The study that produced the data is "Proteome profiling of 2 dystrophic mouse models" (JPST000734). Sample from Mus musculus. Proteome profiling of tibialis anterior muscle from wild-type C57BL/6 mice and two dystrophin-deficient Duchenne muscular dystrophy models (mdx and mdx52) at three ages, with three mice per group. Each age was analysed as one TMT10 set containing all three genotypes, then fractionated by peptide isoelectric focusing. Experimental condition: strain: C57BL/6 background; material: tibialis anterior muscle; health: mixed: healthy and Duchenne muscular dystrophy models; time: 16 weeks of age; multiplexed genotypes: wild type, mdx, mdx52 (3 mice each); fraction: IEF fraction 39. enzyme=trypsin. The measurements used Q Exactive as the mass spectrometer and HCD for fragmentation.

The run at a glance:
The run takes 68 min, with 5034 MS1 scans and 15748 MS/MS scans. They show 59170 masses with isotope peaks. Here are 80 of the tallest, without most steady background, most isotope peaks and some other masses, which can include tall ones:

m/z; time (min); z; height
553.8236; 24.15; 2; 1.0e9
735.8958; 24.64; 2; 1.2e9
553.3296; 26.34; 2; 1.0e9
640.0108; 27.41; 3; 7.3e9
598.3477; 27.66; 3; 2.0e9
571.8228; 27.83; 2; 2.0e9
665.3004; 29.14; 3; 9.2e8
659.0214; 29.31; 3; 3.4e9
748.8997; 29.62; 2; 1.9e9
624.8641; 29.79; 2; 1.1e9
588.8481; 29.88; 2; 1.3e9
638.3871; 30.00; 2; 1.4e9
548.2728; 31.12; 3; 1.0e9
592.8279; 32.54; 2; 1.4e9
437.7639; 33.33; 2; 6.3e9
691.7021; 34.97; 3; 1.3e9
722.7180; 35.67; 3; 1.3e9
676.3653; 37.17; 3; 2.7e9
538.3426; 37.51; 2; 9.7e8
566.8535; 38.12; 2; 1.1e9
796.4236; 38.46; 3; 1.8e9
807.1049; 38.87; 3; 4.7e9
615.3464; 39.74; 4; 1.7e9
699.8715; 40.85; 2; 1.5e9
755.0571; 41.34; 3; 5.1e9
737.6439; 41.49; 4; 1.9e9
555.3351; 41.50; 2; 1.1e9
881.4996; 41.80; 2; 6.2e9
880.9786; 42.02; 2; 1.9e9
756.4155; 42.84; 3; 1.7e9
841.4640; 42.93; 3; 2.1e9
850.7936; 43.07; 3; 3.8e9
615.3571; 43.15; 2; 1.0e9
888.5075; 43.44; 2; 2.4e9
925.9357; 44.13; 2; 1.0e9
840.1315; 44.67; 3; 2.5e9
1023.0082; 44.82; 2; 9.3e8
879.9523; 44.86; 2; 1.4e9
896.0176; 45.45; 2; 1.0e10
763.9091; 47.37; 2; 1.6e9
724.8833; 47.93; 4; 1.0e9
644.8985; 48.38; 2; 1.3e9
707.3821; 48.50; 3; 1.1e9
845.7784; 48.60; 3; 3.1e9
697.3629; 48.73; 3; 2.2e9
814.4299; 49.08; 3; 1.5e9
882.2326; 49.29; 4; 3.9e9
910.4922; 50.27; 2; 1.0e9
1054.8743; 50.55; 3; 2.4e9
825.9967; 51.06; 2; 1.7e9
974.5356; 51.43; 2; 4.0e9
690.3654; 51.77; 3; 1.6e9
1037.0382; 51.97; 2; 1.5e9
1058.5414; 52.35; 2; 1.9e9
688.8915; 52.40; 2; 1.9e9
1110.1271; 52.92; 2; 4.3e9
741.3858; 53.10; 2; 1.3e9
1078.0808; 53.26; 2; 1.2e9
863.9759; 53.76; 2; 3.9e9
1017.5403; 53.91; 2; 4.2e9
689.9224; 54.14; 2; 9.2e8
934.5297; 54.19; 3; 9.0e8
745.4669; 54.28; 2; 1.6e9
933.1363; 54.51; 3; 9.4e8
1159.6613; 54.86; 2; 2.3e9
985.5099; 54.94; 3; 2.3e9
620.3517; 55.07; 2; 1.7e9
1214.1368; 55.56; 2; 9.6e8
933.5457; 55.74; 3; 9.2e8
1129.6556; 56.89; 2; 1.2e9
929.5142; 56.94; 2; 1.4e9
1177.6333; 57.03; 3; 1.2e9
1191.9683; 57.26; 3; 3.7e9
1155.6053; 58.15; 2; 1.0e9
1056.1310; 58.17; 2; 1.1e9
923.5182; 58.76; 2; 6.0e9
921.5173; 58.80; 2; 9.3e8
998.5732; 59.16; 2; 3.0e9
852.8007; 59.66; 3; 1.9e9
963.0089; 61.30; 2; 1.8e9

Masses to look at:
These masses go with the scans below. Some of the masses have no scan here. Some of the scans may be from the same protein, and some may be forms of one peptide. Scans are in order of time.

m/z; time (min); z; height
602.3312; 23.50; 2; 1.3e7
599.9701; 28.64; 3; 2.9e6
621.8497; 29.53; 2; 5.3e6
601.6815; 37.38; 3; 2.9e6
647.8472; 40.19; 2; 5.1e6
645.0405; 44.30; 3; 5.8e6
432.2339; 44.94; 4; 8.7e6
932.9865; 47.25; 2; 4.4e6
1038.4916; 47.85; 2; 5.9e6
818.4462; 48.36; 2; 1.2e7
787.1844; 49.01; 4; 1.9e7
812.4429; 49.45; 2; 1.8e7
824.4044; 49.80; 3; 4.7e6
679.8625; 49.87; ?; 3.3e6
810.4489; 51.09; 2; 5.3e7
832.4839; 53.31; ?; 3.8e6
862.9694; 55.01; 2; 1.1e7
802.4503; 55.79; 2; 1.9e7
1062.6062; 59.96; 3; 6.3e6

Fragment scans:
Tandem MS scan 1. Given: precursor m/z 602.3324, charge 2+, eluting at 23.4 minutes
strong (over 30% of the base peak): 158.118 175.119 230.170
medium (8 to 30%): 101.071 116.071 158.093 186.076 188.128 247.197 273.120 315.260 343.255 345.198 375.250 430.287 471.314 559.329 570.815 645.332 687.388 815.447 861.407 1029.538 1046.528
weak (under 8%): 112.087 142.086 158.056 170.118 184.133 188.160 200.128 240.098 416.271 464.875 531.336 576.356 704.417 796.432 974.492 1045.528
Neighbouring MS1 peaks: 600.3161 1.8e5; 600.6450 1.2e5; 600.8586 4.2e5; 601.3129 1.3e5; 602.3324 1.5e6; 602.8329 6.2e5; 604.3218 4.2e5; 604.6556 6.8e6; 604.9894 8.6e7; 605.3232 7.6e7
Best hit: [+229.1629]-LSEQQVDR
Certainty: secure
Protein: Caspase recruitment domain-containing protein 19 (Card19, Q9D1I2)
Explained peaks: 175.119: y1+; 645.332: y5+; 861.407: y7+; 343.255: b1+; 430.287: b2+; 559.329: b3+; 687.388: b4+; 815.447: b5+; 1029.538: b7+; 158.093: y1-NH3+; 273.120: y2-NH3+; 315.260: a1+; 531.336: a3+; 101.071: immonium Q; 112.087: immonium R-NH3; 230.170: whole tag

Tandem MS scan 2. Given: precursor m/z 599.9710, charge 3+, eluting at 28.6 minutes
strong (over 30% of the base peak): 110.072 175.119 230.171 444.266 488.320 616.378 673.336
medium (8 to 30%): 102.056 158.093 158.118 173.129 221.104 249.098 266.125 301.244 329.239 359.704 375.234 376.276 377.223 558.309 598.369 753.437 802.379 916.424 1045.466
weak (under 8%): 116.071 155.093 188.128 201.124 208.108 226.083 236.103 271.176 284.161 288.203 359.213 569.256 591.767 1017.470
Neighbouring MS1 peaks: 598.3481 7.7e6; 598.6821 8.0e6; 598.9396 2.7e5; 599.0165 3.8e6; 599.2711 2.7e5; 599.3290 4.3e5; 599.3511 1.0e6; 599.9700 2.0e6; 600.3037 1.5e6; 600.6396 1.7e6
Best hit: [+229.1629]-VDNDENEHQLSLR
Certainty: secure
Protein: Nucleophosmin (Npm1, Q61937)
Explained peaks: 175.119: y1+; 288.203: y2+; 375.234: y3+; 488.320: y4+; 616.378: y5+; 753.437: y6+; 377.223: y6++; 329.239: b1+; 444.266: b2+; 558.309: b3+; 673.336: b4+; 802.379: b5+; 916.424: b6+; 1045.466: b7+; 591.767: b8++; 158.093: y1-NH3+; 271.176: y2-NH3+; 598.369: y5-H2O+; 301.244: a1+; 1017.470: a7+; 173.129: int(LS-CO); 201.124: int(LS); 266.125: int(HQ); 102.056: immonium E; 110.072: immonium H; 230.171: whole tag

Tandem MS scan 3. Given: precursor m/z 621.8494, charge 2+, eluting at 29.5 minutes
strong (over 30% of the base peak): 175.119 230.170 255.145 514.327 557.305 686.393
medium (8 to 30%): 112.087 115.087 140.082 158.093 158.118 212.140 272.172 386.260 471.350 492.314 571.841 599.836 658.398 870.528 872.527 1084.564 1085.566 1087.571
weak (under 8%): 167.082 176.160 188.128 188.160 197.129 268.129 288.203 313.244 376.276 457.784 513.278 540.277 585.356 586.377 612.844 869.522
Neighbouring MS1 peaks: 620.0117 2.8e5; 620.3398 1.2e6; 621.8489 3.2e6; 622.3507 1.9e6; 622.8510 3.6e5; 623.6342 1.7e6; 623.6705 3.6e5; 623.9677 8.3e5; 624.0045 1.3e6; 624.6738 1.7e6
Best hit: [+229.1629]-DLK[+100.0160]PSTPR
Certainty: uncertain
Protein: Nucleophosmin (Npm1, Q61937), if the peptide is right
Explained peaks: 175.119: y1+; 272.172: y2+; 557.305: y5+; 686.393: b3+; 158.093: y1-NH3+; 255.145: y2-NH3+; 540.277: y5-NH3+; 658.398: a3+; 612.844: parent-H2O++; 112.087: immonium R-NH3; 230.170: whole tag

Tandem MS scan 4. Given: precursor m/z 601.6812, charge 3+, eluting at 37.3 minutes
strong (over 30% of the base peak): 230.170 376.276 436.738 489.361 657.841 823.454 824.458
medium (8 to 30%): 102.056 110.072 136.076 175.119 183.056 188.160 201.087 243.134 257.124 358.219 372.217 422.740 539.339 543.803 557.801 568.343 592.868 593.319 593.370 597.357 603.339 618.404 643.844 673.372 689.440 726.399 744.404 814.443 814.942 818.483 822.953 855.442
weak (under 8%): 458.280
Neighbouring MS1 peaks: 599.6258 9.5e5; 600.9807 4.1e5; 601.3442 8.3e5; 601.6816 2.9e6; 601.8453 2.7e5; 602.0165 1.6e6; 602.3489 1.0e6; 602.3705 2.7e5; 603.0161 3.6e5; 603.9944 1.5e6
Best hit: [+229.1629]-RK[+100.0160]EEIEAEIK[+229.1629]
Certainty: probable
Protein: 26S proteasome non-ATPase regulatory subunit 9 (Psmd9, Q9CR00)
Explained peaks: 376.276: y1+; 489.361: y2+; 618.404: y3+; 689.440: y4+; 818.483: y5+; 372.217: b3++; 436.738: b4++; 557.801: b6++; 593.319: b7++; 657.841: b8++; 597.357: b2-NH3+; 726.399: b3-NH3+; 855.442: b4-NH3+; 102.056: immonium E; 230.170: whole tag

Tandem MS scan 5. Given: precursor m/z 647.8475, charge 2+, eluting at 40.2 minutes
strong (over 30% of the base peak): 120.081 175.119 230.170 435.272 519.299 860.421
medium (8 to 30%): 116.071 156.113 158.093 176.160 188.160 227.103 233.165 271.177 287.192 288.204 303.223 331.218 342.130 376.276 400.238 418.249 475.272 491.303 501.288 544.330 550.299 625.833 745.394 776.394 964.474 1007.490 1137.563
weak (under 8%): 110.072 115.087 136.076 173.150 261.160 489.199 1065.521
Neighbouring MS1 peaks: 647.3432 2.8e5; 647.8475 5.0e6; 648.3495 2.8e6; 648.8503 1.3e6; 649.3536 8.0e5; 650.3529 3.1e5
Best hit: [+229.1629]-TSTPEDFIR
Certainty: secure
Protein: Talin-1 (Tln1, P26039)
Explained peaks: 175.119: y1+; 288.204: y2+; 435.272: y3+; 550.299: y4+; 776.394: y6+; 964.474: y8+; 331.218: b1+; 418.249: b2+; 519.299: b3+; 745.394: b5+; 860.421: b6+; 1007.490: b7+; 158.093: y1-NH3+; 271.177: y2-NH3+; 400.238: b2-H2O+; 501.288: b3-H2O+; 303.223: a1+; 491.303: a3+; 227.103: int(PE); 233.165: int(FI-CO); 261.160: int(FI); 342.130: int(PED); 489.199: int(PEDF); 120.081: immonium F; 230.170: whole tag

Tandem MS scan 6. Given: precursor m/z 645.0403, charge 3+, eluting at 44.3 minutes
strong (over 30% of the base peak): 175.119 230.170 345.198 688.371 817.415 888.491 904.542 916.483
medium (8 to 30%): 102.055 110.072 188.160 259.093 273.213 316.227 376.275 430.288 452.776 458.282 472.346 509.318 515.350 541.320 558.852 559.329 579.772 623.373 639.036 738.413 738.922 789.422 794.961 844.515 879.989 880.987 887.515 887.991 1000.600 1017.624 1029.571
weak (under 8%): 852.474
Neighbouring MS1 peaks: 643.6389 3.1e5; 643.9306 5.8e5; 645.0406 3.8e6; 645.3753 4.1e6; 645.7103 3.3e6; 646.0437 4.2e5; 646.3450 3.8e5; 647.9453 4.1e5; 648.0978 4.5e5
Best hit: [+229.1629]-DLTEEVIGSEVK[+229.1629]R
Certainty: secure
Protein: Sialidase-3 (Neu3, Q9JMH7)
Explained peaks: 175.119: y1+; 316.227: y3++; 904.542: y6+; 452.776: y6++; 1017.624: y7+; 509.318: y7++; 558.852: y8++; 623.373: y9++; 738.413: y11++; 794.961: y12++; 345.198: b1+; 458.282: b2+; 559.329: b3+; 688.371: b4+; 817.415: b5+; 916.483: b6+; 1029.571: b7+; 515.350: y2-NH3+; 887.515: y6-NH3+; 1000.600: y7-NH3+; 541.320: b3-H2O+; 430.288: a2+; 789.422: a5+; 888.491: a6+; 639.036: parent-H2O+++; 259.093: int(EE); 102.055: immonium E; 230.170: whole tag

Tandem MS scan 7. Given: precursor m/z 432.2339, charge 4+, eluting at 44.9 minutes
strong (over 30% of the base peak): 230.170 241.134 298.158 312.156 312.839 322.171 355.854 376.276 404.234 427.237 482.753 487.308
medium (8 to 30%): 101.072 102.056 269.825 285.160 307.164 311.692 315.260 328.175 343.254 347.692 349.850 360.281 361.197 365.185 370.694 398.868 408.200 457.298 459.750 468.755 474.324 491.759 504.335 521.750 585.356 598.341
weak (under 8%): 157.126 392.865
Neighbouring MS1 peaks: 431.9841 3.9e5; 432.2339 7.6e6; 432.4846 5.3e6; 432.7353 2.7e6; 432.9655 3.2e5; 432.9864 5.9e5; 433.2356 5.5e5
Best hit: [+229.1629]-LNQVLEEEQK[+229.1629] plus a calcium ion in place of two protons (+37.947 Da), site not determined
Certainty: probable
Protein: Ubiquinone biosynthesis protein COQ9, mitochondrial (Coq9, Q8K1Z0)
Explained peaks: 376.276: y1+; 504.335: y2+; 521.750: y6++; 343.254: b1+; 457.298: b2+; 585.356: b3+; 487.308: y2-NH3+; 315.260: a1+; 101.072: immonium Q; 102.056: immonium E; 230.170: whole tag

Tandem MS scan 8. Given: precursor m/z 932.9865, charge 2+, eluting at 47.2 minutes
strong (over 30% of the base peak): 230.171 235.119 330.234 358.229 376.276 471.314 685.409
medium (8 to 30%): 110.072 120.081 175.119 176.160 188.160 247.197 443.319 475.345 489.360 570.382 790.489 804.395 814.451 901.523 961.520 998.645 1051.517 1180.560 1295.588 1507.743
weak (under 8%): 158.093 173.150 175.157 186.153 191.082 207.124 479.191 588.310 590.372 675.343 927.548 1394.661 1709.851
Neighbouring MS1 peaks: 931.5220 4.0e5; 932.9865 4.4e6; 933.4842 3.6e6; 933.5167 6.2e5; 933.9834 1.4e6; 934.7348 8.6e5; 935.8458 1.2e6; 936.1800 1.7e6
Best hit: [+229.1629]-QLVDEFQTSGGVGE[+14.0157]R
Certainty: probable
Protein: Carnitine O-acetyltransferase (Crat, P47934)
Explained peaks: 175.119: y1+; 588.310: y6+; 675.343: y7+; 1051.517: y10+; 1180.560: y11+; 1295.588: y12+; 1394.661: y13+; 1507.743: y14+; 358.229: b1+; 471.314: b2+; 570.382: b3+; 685.409: b4+; 814.451: b5+; 961.520: b6+; 158.093: y1-NH3+; 330.234: a1+; 443.319: a2+; 120.081: immonium F; 230.171: whole tag

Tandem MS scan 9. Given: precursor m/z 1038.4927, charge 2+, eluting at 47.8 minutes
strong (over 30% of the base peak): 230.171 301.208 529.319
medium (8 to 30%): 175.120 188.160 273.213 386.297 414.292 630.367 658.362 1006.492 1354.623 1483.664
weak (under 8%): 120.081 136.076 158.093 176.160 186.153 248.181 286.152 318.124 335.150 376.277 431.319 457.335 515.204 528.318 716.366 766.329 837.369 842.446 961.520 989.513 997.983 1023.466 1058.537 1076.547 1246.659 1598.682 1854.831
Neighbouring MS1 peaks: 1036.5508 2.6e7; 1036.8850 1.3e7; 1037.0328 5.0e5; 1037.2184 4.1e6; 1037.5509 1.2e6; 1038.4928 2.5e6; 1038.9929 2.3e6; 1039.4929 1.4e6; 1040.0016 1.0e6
Best hit: [+229.1629]-AIDEPSFSVAYANM[+15.9949]C[+57.0215]R
Certainty: secure
Protein: Eukaryotic translation initiation factor 4 gamma 3 (Eif4g3, Q80XI3)
Explained peaks: 175.120: y1+; 335.150: y2+; 301.208: b1+; 414.292: b2+; 529.319: b3+; 658.362: b4+; 842.446: b6+; 989.513: b7+; 1076.547: b8+; 1246.659: b10+; 158.093: y1-NH3+; 318.124: y2-NH3+; 766.329: y6-CH4SO+; 837.369: y7-CH4SO+; 1023.466: y9-CH4SO+; 1354.623: y12-CH4SO+; 1483.664: y13-CH4SO+; 1058.537: b8-H2O+; 273.213: a1+; 386.297: a2+; 630.367: a4+; 961.520: a7+; 1006.492: parent-CH4SO++; 120.081: immonium F; 136.076: immonium Y; 230.171: whole tag

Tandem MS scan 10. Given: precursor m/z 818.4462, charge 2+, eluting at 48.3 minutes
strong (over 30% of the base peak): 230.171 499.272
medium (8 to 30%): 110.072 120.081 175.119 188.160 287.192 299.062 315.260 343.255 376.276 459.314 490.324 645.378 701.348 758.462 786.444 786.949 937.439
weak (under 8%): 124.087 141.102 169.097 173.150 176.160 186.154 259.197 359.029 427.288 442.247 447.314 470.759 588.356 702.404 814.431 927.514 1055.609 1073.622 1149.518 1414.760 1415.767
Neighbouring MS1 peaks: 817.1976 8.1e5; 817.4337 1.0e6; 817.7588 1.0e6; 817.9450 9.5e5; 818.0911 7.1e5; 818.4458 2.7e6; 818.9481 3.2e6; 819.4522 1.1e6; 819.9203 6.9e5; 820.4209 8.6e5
Best hit: [+229.1629]-GPDW[+15.9949]ILGEM[+15.9949]K[+229.1629]
Certainty: probable
Protein: NADH dehydrogenase [ubiquinone] flavoprotein 1, mitochondrial (Ndufv1, Q91YT0)
Explained peaks: 376.276: y1+; 287.192: b1+; 499.272: b3+; 701.348: b4+; 814.431: b5+; 927.514: b6+; 459.314: y2-CH4SO+; 588.356: y3-CH4SO+; 645.378: y4-CH4SO+; 758.462: y5-CH4SO+; 1073.622: y7-CH4SO+; 259.197: a1+; 786.444: parent-CH4SO++; 230.171: whole tag; 786.949: parent-CH4SO++ M+1

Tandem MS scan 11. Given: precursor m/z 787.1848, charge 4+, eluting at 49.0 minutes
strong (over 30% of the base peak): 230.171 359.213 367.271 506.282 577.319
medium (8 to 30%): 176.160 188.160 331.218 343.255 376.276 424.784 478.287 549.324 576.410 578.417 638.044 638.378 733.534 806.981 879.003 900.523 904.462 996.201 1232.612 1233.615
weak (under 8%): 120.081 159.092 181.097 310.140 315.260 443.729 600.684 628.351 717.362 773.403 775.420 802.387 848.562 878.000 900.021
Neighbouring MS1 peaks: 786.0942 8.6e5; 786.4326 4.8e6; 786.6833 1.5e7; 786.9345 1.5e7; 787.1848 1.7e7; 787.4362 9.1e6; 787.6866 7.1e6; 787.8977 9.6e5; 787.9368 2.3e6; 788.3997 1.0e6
Best hit: [+229.1629]-EFAPTEVNDIWK[+229.1629]YEDDK[+229.1629]K[+229.1629] picked at isotope +2
Certainty: secure
Protein: Kelch-like protein 41 (Klhl41, A2AUC9)
Explained peaks: 376.276: y1+; 733.534: y2+; 367.271: y2++; 848.562: y3+; 424.784: y3++; 628.351: y6++; 806.981: y7++; 900.021: y8++; 638.044: y9+++; 359.213: b1+; 506.282: b2+; 577.319: b3+; 775.420: b5+; 904.462: b6+; 1232.612: b9+; 331.218: a1+; 478.287: a2+; 549.324: a3+; 717.362: int(EDDK[+229.1629]); 120.081: immonium F; 159.092: immonium W; 230.171: whole tag; 638.378: y9+++ M+1; 900.523: y8++ M+1; 1233.615: b9+ M+1

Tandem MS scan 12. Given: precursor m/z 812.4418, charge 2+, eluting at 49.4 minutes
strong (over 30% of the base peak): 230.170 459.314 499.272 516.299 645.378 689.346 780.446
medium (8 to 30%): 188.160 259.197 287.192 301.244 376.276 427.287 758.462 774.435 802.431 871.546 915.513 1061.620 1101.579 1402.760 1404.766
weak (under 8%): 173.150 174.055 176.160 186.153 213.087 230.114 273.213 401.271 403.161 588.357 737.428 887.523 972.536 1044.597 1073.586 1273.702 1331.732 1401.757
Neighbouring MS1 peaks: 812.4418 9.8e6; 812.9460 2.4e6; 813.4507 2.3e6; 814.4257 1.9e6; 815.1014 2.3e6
Relative to scan 10, this peptide measures about 12.01 Da lighter. The peaks in common include that scan's b1+, b3+ and y1+. Shifted by that mass: scan 10's b4+ to 689.346, b5+ to 802.431, b6+ to 915.513.
Best hit: [+229.1629]-GPDW[+3.9949]ILGEM[+15.9949]K[+229.1629]
Certainty: probable
Protein: NADH dehydrogenase [ubiquinone] flavoprotein 1, mitochondrial (Ndufv1, Q91YT0)
Explained peaks: 376.276: y1+; 287.192: b1+; 499.272: b3+; 689.346: b4+; 802.431: b5+; 915.513: b6+; 972.536: b7+; 1101.579: b8+; 459.314: y2-CH4SO+; 588.357: y3-CH4SO+; 645.378: y4-CH4SO+; 758.462: y5-CH4SO+; 871.546: y6-CH4SO+; 1061.620: y7-CH4SO+; 1273.702: y9-CH4SO+; 259.197: a1+; 774.435: a5+; 887.523: a6+; 1073.586: a8+; 780.446: parent-CH4SO++; 403.161: int(PDW[+3.9949]); 230.170: whole tag

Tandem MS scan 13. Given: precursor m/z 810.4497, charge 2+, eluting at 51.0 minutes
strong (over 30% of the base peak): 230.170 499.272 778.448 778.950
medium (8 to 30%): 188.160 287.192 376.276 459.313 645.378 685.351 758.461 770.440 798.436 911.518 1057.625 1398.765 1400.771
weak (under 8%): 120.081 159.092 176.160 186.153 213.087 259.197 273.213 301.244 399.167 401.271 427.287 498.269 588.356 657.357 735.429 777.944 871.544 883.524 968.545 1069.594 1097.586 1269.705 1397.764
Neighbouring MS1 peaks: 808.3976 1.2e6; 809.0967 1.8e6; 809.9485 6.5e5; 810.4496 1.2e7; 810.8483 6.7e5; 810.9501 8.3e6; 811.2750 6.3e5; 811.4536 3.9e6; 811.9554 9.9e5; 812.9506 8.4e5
Against scan 10, the neutral mass is about 15.99 Da lighter. The peaks in common include scan 10's b1+, b3+ and y1+. Shifted by that mass: that scan's b4+ to 685.351, b5+ to 798.436, b6+ to 911.518.
Best hit: [+229.1629]-GPDWILGEM[+15.9949]K[+229.1629]
Certainty: secure
Protein: NADH dehydrogenase [ubiquinone] flavoprotein 1, mitochondrial (Ndufv1, Q91YT0)
Explained peaks: 376.276: y1+; 287.192: b1+; 499.272: b3+; 685.351: b4+; 798.436: b5+; 911.518: b6+; 968.545: b7+; 1097.586: b8+; 459.313: y2-CH4SO+; 588.356: y3-CH4SO+; 645.378: y4-CH4SO+; 758.461: y5-CH4SO+; 871.544: y6-CH4SO+; 1057.625: y7-CH4SO+; 1269.705: y9-CH4SO+; 259.197: a1+; 657.357: a4+; 770.440: a5+; 883.524: a6+; 1069.594: a8+; 778.448: parent-CH4SO++; 399.167: int(PDW); 159.092: immonium W; 230.170: whole tag; 778.950: parent-CH4SO++ M+1

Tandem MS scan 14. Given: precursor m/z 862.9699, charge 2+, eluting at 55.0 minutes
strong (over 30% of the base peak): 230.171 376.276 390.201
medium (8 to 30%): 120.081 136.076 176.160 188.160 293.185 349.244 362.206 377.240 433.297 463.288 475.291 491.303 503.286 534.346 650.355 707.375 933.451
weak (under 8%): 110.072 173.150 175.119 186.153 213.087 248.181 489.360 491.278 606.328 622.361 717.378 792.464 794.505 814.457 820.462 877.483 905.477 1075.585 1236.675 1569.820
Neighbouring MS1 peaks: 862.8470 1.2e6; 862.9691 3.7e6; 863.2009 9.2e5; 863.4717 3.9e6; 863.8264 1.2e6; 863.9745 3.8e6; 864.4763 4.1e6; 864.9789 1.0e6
Best hit: [+229.1629]-C[+57.0215]LFGLGE[+14.0157]VDDK[+229.1629]
Certainty: probable
Protein: Kelch-like protein 41 (Klhl41, A2AUC9)
Explained peaks: 376.276: y1+; 491.303: y2+; 606.328: y3+; 905.477: y6+; 1075.585: y8+; 390.201: b1+; 503.286: b2+; 650.355: b3+; 707.375: b4+; 820.462: b5+; 877.483: b6+; 362.206: a1+; 475.291: a2+; 622.361: a3+; 792.464: a5+; 120.081: immonium F; 230.171: whole tag

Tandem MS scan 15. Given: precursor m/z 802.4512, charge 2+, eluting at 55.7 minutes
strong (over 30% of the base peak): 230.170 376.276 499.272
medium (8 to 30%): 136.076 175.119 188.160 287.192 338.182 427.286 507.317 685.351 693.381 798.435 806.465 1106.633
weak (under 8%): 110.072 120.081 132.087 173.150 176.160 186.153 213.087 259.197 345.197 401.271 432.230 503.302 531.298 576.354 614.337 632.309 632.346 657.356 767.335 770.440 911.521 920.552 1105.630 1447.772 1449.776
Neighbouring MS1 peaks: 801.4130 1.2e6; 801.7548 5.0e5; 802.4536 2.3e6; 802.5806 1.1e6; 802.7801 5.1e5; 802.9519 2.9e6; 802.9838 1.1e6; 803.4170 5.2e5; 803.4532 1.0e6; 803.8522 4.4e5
Compared with scan 13, this peptide measures about 16.00 Da lighter. Recurring here: scan 13's b1+, b3+, b4+, b5+, b6+ and y1+.
Best hit: [+229.1629]-GPDWILGEMK[+229.1629]
Certainty: secure
Protein: NADH dehydrogenase [ubiquinone] flavoprotein 1, mitochondrial (Ndufv1, Q91YT0)
Explained peaks: 376.276: y1+; 507.317: y2+; 693.381: y4+; 806.465: y5+; 1105.630: y7+; 287.192: b1+; 499.272: b3+; 685.351: b4+; 798.435: b5+; 911.521: b6+; 259.197: a1+; 657.356: a4+; 770.440: a5+; 213.087: int(PD); 230.170: whole tag; 1106.633: y7+ M+1

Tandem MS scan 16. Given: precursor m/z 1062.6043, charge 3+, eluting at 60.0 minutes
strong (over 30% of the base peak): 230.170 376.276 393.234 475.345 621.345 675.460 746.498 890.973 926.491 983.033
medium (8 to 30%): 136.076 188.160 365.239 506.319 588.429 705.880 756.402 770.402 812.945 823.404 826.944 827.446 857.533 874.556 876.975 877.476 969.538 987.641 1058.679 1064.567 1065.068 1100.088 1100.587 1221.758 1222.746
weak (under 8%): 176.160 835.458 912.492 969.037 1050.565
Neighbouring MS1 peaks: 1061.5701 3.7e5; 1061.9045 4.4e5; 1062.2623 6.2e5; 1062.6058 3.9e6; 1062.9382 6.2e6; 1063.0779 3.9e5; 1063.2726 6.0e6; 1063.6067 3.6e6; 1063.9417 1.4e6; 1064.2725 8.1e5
Best hit: [+229.1629]-YLDSDTEK[+229.1629]ELQALYALQASIVK[+229.1629]
Certainty: secure
Protein: Eukaryotic translation initiation factor 4 gamma 3 (Eif4g3, Q80XI3)
Explained peaks: 376.276: y1+; 475.345: y2+; 588.429: y3+; 675.460: y4+; 746.498: y5+; 874.556: y6+; 987.641: y7+; 1058.679: y8+; 393.234: b1+; 506.319: b2+; 621.345: b3+; 823.404: b5+; 705.880: b8++; 770.402: b9++; 826.944: b10++; 890.973: b11++; 926.491: b12++; 983.033: b13++; 1064.567: b14++; 1100.088: b15++; 857.533: y6-NH3+; 365.239: a1+; 136.076: immonium Y; 230.170: whole tag; 827.446: b10++ M+1; 1065.068: b14++ M+1; 1100.587: b15++ M+1

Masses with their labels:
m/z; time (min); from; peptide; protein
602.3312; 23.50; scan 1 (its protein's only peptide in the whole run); [+229.1629]-LSEQQVDR; Card19 (rests on one peptide)
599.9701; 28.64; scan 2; [+229.1629]-VDNDENEHQLSLR; Npm1
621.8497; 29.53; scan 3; [+229.1629]-DLK[+100.0160]PSTPR (only a guess); Npm1, if the peptide is right
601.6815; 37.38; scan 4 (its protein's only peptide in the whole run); [+229.1629]-RK[+100.0160]EEIEAEIK[+229.1629]; Psmd9 (rests on one peptide)
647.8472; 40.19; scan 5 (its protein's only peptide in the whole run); [+229.1629]-TSTPEDFIR; Tln1 (rests on one peptide)
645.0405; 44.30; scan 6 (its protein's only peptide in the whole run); [+229.1629]-DLTEEVIGSEVK[+229.1629]R; Neu3 (rests on one peptide)
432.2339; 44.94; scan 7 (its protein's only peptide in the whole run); [+229.1629]-LNQVLEEEQK[+229.1629] plus a calcium ion in place of two protons (+37.947 Da), site not determined; Coq9 (rests on one peptide)
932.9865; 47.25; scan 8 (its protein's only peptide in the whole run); [+229.1629]-QLVDEFQTSGGVGE[+14.0157]R; Crat (rests on one peptide)
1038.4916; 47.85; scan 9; [+229.1629]-AIDEPSFSVAYANM[+15.9949]C[+57.0215]R; Eif4g3
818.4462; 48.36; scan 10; [+229.1629]-GPDW[+15.9949]ILGEM[+15.9949]K[+229.1629]; Ndufv1
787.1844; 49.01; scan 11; [+229.1629]-EFAPTEVNDIWK[+229.1629]YEDDK[+229.1629]K[+229.1629] picked at isotope +2; Klhl41
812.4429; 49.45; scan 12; [+229.1629]-GPDW[+3.9949]ILGEM[+15.9949]K[+229.1629]; Ndufv1
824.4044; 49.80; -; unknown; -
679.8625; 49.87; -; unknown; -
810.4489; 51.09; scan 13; [+229.1629]-GPDWILGEM[+15.9949]K[+229.1629]; Ndufv1
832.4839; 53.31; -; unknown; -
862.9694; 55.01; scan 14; [+229.1629]-C[+57.0215]LFGLGE[+14.0157]VDDK[+229.1629]; Klhl41
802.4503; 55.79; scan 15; [+229.1629]-GPDWILGEMK[+229.1629]; Ndufv1
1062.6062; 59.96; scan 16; [+229.1629]-YLDSDTEK[+229.1629]ELQALYALQASIVK[+229.1629]; Eif4g3

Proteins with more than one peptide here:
- Scans 9 and 16: 2 peptides of Eukaryotic translation initiation factor 4 gamma 3 (Eif4g3, Q80XI3). These scans cover residues 794-809 and 1493-1514 of its 1579 residues.
- Scans 11 and 14: 2 peptides of Kelch-like protein 41 (Klhl41, A2AUC9). These scans cover residues 389-399 and 559-576 of its 606 residues.